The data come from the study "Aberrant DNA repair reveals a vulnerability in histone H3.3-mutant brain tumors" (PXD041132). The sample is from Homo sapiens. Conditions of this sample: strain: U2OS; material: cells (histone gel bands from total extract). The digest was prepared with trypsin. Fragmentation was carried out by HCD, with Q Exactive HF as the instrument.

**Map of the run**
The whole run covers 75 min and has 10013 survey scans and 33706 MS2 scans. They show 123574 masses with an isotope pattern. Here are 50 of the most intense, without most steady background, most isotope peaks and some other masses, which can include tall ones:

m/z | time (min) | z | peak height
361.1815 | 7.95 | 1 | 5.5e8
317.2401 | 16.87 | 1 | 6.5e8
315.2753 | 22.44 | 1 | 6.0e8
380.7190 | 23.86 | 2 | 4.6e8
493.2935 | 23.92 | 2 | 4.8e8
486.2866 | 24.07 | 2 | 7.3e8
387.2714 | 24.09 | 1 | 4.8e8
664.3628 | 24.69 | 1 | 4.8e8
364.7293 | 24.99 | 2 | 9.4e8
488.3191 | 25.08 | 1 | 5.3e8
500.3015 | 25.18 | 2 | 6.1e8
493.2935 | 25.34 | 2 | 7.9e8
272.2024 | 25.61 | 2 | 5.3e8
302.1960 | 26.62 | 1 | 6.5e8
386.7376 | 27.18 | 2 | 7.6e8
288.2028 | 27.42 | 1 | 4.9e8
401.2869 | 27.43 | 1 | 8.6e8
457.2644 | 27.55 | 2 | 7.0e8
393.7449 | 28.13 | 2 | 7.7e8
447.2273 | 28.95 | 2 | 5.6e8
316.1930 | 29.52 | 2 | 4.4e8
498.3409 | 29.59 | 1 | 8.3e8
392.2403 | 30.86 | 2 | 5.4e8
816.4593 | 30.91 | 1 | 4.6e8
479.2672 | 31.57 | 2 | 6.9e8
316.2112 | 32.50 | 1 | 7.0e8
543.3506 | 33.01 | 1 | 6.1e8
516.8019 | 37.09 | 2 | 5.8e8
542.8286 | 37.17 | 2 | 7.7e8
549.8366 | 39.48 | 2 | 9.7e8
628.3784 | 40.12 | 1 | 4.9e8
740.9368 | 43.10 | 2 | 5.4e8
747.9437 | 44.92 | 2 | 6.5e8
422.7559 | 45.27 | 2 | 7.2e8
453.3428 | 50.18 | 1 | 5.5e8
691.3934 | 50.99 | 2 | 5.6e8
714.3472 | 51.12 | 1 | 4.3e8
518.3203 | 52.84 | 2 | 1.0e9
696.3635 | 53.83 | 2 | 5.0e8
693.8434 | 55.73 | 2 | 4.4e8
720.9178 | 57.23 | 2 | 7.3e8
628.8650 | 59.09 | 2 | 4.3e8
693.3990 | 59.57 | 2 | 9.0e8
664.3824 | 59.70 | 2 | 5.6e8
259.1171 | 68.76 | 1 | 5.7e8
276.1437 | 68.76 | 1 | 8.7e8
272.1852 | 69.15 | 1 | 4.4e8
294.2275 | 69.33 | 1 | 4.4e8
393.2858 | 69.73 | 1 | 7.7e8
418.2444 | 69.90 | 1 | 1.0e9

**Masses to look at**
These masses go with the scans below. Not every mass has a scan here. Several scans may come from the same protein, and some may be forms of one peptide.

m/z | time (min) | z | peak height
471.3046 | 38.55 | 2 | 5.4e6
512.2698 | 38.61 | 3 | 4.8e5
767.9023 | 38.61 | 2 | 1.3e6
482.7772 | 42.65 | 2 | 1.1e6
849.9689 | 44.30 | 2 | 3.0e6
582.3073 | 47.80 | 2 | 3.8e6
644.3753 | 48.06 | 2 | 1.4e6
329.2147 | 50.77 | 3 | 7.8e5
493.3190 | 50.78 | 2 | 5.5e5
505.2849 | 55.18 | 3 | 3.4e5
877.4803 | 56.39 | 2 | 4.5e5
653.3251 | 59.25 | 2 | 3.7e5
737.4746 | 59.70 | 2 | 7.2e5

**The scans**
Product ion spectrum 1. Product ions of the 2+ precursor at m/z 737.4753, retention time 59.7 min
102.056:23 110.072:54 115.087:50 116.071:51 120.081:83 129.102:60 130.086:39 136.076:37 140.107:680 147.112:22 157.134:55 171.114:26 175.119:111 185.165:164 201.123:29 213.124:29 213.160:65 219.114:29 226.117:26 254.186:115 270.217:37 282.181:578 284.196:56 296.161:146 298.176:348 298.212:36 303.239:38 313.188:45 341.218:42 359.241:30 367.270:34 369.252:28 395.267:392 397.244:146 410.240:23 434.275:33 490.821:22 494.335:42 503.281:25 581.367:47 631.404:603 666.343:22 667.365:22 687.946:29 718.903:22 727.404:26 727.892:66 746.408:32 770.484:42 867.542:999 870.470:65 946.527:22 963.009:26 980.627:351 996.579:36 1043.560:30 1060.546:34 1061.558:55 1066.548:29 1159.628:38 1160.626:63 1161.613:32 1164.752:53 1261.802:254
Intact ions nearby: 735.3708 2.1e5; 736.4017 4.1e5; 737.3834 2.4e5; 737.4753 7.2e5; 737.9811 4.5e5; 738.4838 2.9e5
Sequence: VLPK(+56.03)LPQK(+56.03)VALR 0.90
Source protein: Arf-GAP with SH3 domain, ANK repeat and PH domain-containing protein 1 (ASAP1, Q9ULH1)
Fragment matches:
171.114 internal VA
175.119 y1+
185.165 a2+
213.160 b2+
226.117 internal PQ
254.186 internal PK(+56.03)-CO
270.217 internal K(+56.03)L-CO
282.181 internal PK(+56.03)
284.196 internal K(+56.03)V
298.212 internal K(+56.03)L
313.188 internal QK(+56.03)
359.241 y3+
395.267 internal LPK(+56.03)
410.240 internal PQK(+56.03)
434.275 y7++
490.821 y8++
494.335 b4+
631.404 y10++
687.946 y11++
770.484 y6+
867.542 y7+
980.627 y8+
1164.752 y9+
1261.802 y10+

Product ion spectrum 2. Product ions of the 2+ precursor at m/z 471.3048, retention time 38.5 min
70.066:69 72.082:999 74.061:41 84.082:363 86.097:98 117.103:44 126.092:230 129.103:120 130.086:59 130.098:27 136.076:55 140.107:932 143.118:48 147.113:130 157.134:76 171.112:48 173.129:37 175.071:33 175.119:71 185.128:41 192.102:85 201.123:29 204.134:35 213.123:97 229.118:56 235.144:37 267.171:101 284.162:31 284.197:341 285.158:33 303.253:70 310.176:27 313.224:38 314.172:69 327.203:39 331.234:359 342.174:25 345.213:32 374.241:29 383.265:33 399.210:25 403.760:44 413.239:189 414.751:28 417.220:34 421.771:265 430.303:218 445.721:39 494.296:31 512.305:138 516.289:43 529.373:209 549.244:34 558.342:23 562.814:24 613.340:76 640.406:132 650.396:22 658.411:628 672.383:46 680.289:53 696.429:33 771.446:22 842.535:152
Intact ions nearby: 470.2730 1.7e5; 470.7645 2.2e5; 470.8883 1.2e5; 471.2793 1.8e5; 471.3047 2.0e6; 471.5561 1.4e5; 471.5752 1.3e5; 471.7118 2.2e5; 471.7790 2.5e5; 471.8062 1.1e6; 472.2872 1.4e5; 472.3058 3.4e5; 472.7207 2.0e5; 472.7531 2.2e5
Sequence: VK(+56.03)EVVK(+56.03)K 0.90
Source protein: Heat shock protein HSP 90-beta (HSP90AB1, P08238) (or a close relative)
Fragment matches:
72.082 imm. V
84.082 imm. K-NH3
129.103 y1-H2O+
130.086 y1-NH3+
147.113 y1+
201.123 internal EV-CO
229.118 internal EV
267.171 b2-NH3+
284.197 b2+
313.224 y2-H2O+
314.172 internal K(+56.03)E
331.234 y2+
383.265 internal VVK(+56.03)
413.239 b3+
421.771 y6++
430.303 y3+
494.296 b4-H2O+
512.305 b4+
529.373 y4+
640.406 y5-H2O+
658.411 y5+
842.535 y6+

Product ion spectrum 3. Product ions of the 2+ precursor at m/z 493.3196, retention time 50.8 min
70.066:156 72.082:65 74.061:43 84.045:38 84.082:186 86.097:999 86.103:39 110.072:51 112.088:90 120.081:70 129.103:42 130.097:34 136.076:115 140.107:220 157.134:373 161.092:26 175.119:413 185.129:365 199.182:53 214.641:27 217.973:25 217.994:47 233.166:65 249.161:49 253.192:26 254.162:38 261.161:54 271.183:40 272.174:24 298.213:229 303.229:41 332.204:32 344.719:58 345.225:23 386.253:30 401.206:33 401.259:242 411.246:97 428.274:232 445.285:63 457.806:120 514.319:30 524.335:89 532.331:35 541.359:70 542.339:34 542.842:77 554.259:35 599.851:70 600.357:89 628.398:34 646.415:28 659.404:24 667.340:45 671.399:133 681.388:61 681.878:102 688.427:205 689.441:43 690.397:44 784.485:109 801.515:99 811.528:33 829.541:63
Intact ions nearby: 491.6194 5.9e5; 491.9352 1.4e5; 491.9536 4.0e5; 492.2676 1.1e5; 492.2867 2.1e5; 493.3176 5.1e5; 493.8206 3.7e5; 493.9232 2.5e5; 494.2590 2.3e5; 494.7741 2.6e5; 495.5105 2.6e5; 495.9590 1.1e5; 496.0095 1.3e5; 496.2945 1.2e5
Sequence: ALLFIPRR 0.99
Source protein: Heat shock protein HSP 90-beta (HSP90AB1, P08238)
Fragment matches:
70.066 imm. P
86.097 imm. L/I
112.088 imm. R-NH3
120.081 imm. F
157.134 a2+
175.119 y1+
185.129 b2+
233.166 internal LF-CO
254.162 internal PR
261.161 internal LF
271.183 y4++
298.213 b3+
344.719 y5++
401.259 y6++
411.246 y3-NH3+
428.274 y3+
445.285 b4+
457.806 y7++
514.319 internal FIPR
524.335 y4-NH3+
541.359 y4+
671.399 y5-NH3+
688.427 y5+
784.485 y6-NH3+
801.515 y6+
811.528 b7+

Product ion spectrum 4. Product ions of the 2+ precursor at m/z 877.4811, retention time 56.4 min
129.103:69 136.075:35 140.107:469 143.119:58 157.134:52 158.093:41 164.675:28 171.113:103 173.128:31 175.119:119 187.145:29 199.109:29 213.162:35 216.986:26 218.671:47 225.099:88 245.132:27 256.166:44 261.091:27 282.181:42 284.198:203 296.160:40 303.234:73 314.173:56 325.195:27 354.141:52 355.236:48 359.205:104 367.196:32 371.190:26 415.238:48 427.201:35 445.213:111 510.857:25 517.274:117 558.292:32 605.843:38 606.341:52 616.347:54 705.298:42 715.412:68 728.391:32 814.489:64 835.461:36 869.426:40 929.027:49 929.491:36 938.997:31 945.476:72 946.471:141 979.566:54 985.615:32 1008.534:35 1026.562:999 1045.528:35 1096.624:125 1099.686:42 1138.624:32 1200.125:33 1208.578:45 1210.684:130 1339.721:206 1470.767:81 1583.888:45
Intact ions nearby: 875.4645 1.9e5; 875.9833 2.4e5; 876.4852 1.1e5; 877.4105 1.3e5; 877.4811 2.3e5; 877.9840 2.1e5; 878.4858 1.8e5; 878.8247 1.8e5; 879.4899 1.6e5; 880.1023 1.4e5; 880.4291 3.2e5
Sequence: AVLMEK(+56.03)PDVVVGTPSR 0.90
Source protein: Probable ATP-dependent RNA helicase DDX56 (DDX56, Q9NY93)
Fragment matches:
143.119 a2+
158.093 y1-NH3+
171.113 b2+
175.119 y1+
199.109 internal TP
213.162 internal VL
245.132 internal LM
256.166 internal VVG
261.091 internal ME
282.181 internal K(+56.03)P
284.198 b3+
296.160 internal EK(+56.03)-H2O
314.173 internal EK(+56.03)
355.236 internal VVVG
359.205 y3+
415.238 b4+
427.201 internal MEK(+56.03)-H2O
445.213 internal MEK(+56.03)
517.274 y5+
605.843 y11++
606.341 y11++ M+1
616.347 y6+
715.412 y7+
814.489 y8+
1026.562 y10+
1138.624 b10+
1210.684 y11+
1339.721 y12+
1470.767 y13+

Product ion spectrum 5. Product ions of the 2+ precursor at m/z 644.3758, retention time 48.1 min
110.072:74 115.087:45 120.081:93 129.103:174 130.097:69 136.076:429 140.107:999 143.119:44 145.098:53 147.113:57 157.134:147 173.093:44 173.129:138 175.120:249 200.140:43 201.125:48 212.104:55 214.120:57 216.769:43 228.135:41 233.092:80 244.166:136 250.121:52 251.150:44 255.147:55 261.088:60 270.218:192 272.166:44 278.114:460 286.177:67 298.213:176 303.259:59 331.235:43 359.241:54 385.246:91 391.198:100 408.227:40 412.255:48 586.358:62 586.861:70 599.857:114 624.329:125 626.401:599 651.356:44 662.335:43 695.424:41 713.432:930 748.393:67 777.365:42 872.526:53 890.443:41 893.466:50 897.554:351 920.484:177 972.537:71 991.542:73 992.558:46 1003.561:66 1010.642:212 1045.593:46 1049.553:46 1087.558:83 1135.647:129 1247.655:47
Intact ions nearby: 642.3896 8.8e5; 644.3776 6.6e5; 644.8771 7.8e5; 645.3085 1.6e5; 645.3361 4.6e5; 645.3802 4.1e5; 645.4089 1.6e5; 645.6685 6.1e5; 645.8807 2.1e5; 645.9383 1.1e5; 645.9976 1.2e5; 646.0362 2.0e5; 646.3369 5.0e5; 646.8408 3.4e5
Sequence: YNLK(+56.03)SPAVK(+56.03)R 0.90
Source protein: Ubiquitin-conjugating enzyme E2 J1 (UBE2J1, Q9Y385)
Fragment matches:
136.076 imm. Y
175.120 y1+
200.140 internal NL-CO
228.135 internal NL
250.121 a2+
261.088 b2-NH3+
270.218 internal LK(+56.03)-CO
278.114 b2+
298.213 internal LK(+56.03)
359.241 y2+
385.246 internal LK(+56.03)S
391.198 b3+
412.255 internal NLK(+56.03)
626.401 y5+
695.424 y6-H2O+
713.432 y6+
897.554 y7+
1010.642 y8+

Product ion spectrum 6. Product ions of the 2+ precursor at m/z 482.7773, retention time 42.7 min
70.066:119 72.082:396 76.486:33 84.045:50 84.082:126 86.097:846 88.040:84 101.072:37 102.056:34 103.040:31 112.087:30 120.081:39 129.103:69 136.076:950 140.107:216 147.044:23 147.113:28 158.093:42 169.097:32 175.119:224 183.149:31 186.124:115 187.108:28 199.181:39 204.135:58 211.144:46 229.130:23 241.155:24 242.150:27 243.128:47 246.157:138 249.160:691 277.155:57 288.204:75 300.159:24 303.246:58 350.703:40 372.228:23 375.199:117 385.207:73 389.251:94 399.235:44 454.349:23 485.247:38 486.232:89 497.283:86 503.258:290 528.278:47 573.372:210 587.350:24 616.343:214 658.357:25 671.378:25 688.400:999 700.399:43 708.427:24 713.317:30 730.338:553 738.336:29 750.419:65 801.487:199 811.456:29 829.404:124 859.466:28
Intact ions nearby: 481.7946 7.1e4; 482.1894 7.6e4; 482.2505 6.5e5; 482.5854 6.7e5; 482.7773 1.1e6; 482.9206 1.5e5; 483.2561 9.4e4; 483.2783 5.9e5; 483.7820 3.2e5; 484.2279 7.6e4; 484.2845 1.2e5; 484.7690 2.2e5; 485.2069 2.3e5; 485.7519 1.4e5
Sequence: YIDK(+56.03)TIR 0.90
Source protein: U6 snRNA-associated Sm-like protein LSm7 (LSM7, Q9UK45)
Fragment matches:
86.097 imm. L/I
88.040 imm. D
112.087 imm. R-NH3
136.076 imm. Y
158.093 y1-NH3+
175.119 y1+
249.160 a2+
277.155 b2+
288.204 y2+
300.159 internal DK(+56.03)
372.228 y3-NH3+
389.251 y3+
573.372 y4+
671.378 y5-NH3+
688.400 y5+
801.487 y6+

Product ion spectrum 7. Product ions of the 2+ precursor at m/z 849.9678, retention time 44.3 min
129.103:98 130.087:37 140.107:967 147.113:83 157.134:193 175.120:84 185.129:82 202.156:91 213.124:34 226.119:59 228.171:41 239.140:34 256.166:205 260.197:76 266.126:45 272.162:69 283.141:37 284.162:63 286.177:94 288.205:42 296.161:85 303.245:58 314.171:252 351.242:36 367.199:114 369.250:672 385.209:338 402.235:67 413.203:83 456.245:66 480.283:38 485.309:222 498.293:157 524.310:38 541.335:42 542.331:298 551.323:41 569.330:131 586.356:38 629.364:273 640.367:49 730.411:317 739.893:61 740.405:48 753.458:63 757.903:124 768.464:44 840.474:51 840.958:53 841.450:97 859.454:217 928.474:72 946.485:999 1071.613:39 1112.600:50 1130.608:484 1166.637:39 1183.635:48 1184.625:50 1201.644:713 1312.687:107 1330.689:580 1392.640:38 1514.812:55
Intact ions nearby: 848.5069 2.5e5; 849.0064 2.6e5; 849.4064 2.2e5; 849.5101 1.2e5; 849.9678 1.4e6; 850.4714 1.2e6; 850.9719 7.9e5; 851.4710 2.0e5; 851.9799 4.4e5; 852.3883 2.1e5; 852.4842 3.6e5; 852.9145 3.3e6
Sequence: LAK(+56.03)EAK(+56.03)SETSGPQIK 0.90
Source protein: Nuclear migration protein nudC (NUDC, Q9Y266)
Fragment matches:
129.103 y1-H2O+
130.087 y1-NH3+
147.113 y1+
157.134 a2+
185.129 b2+
226.119 internal PQ
228.171 internal AK(+56.03)-CO
256.166 internal AK(+56.03)
260.197 y2+
272.162 internal K(+56.03)S
283.141 internal GPQ
286.177 internal K(+56.03)E-CO
296.161 internal K(+56.03)E-H2O
314.171 internal K(+56.03)E
351.242 b3-H2O+
367.199 internal AK(+56.03)E-H2O
369.250 b3+
385.209 internal AK(+56.03)E
456.245 internal AK(+56.03)EA
480.283 b4-H2O+
485.309 y4+
498.293 b4+
541.335 a5+
542.331 y5+
551.323 b5-H2O+
569.330 b5+
629.364 y6+
730.411 y7+
753.458 b6+
757.903 y13++
840.958 p-H2O++
841.450 p-NH3++
859.454 y8+
928.474 y9-H2O+
946.485 y9+
1112.600 y10-H2O+
1130.608 y10+
1183.635 y11-H2O+
1184.625 y11-NH3+
1201.644 y11+
1312.687 y12-H2O+
1330.689 y12+
1514.812 y13+

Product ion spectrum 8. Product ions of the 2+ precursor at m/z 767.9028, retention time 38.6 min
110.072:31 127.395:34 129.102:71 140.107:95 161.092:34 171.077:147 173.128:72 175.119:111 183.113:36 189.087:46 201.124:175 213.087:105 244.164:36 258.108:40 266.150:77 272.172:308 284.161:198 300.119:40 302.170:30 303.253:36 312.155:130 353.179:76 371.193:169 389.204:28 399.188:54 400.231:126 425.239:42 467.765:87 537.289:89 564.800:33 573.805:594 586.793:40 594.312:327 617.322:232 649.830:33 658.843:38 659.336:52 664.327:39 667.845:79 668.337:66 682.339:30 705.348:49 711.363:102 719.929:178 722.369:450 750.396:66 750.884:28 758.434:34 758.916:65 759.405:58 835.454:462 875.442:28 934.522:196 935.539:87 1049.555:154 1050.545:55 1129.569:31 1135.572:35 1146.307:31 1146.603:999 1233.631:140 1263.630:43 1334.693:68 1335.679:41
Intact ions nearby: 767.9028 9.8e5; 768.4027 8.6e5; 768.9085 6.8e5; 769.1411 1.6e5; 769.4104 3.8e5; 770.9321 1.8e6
Sequence: LSTSPDVIQGHQPR 0.99
Source protein: Ubiquitin-conjugating enzyme E2 J1 (UBE2J1, Q9Y385)
Fragment matches:
110.072 imm. H
161.092 internal ST-CO
171.077 internal ST-H2O
173.128 a2+
175.119 y1+
183.113 b2-H2O+
189.087 internal ST
201.124 b2+
213.087 internal PD
272.172 y2+
284.161 b3-H2O+
300.119 internal SPD
302.170 b3+
312.155 internal PDV
371.193 b4-H2O+
389.204 b4+
399.188 internal SPDV
400.231 y3+
425.239 internal PDVI
467.765 y8++
537.289 y4+
564.800 y10-H2O++
573.805 y10++
594.312 y5+
617.322 y11++
658.843 y12-H2O++
659.336 y12-NH3++
667.845 y12++
682.339 b7-H2O+
705.348 y6-NH3+
711.363 y13++
722.369 y6+
835.454 y7+
934.522 y8+
1049.555 y9+
1129.569 y10-NH3+
1135.572 b11+
1146.603 y10+
1233.631 y11+
1263.630 b12+
1334.693 y12+

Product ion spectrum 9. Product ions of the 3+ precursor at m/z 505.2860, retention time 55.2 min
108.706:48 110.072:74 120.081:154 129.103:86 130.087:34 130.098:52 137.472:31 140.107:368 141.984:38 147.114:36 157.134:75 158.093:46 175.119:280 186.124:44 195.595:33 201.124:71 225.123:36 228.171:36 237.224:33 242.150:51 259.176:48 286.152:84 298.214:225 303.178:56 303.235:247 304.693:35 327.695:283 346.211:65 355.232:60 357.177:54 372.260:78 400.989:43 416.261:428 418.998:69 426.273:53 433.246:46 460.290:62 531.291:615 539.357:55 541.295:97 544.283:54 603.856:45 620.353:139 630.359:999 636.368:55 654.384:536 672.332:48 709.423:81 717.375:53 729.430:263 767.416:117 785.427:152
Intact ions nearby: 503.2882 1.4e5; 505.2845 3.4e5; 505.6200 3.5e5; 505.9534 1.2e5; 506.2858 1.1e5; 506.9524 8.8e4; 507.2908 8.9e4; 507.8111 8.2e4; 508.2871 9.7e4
Sequence: LK(+56.03)GK(+56.03)DMVVDIQR 0.65
Source protein: Nuclear migration protein nudC (NUDC, Q9Y266), if the peptide is right
Fragment matches:
158.093 y1-NH3+
175.119 y1+
242.150 internal K(+56.03)G
286.152 y2-NH3+
298.214 b2+
303.178 y2+
327.695 b5++
355.232 b3+
357.177 internal GK(+56.03)D
416.261 y3+
426.273 internal K(+56.03)GK(+56.03)
531.291 y4+
539.357 b4+
630.359 y5+
636.368 b5-H2O+
654.384 b5+
729.430 y6+
767.416 b6-H2O+
785.427 b6+

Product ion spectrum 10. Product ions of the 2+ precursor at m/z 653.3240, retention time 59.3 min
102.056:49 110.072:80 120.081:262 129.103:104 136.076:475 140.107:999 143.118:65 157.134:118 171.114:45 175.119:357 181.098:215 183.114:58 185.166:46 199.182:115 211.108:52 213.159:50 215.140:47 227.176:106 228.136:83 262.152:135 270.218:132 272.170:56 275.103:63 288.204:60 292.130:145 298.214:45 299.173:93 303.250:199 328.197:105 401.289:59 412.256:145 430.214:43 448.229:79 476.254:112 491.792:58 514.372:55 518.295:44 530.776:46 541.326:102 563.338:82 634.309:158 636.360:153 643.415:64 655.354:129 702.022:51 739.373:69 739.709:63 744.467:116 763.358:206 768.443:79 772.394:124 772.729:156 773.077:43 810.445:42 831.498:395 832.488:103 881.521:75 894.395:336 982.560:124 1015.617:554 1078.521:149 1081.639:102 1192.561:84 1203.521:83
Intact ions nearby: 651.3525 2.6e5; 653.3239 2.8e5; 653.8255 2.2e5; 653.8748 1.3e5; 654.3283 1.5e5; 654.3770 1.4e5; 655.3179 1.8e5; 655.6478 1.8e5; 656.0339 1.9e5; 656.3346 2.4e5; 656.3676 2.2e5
Sequence: INK(+56.03)MEWWSR 0.90
Source protein: Nuclear migration protein nudC (NUDC, Q9Y266)
Fragment matches:
102.056 imm. E
175.119 y1+
211.108 b2-NH3+
228.136 b2+
262.152 y2+
412.256 b3+
430.214 y3-H2O+
448.229 y3+
634.309 y4+
763.358 y5+
894.395 y6+
1078.521 y7+
1192.561 y8+

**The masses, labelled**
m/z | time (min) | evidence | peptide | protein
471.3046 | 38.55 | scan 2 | VK(+56.03)EVVK(+56.03)K | HSP90AB1 (or a close relative)
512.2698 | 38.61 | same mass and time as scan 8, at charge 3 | LSTSPDVIQGHQPR | UBE2J1
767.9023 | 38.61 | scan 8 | LSTSPDVIQGHQPR | UBE2J1
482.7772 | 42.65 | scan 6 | YIDK(+56.03)TIR | LSM7
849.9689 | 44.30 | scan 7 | LAK(+56.03)EAK(+56.03)SETSGPQIK | NUDC
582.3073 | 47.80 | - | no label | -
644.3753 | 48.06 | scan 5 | YNLK(+56.03)SPAVK(+56.03)R | UBE2J1
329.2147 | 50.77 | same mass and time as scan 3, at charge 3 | ALLFIPRR | HSP90AB1
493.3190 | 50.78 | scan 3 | ALLFIPRR | HSP90AB1
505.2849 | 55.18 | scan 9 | LK(+56.03)GK(+56.03)DMVVDIQR (uncertain) | NUDC, if the peptide is right
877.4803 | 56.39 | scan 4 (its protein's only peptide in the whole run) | AVLMEK(+56.03)PDVVVGTPSR | DDX56 (rests on one peptide)
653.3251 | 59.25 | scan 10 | INK(+56.03)MEWWSR | NUDC
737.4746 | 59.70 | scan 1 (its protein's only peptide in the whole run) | VLPK(+56.03)LPQK(+56.03)VALR | ASAP1 (rests on one peptide)

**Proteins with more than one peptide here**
- Scans 2 and 3: 2 peptides of Heat shock protein HSP 90-beta (HSP90AB1, P08238). These scans cover residues 198-204 and 331-338 of its 724 residues. 1 of the peptides could also come from a close relative.
- Scans 5 and 8: 2 peptides of Ubiquitin-conjugating enzyme E2 J1 (UBE2J1, Q9Y385). These scans cover residues 5-14 and 265-278 of its 318 residues.
- Scans 7 and 10: 2 peptides of Nuclear migration protein nudC (NUDC, Q9Y266). These scans cover residues 91-105 and 248-256 of its 331 residues. Scan 9 may belong here too.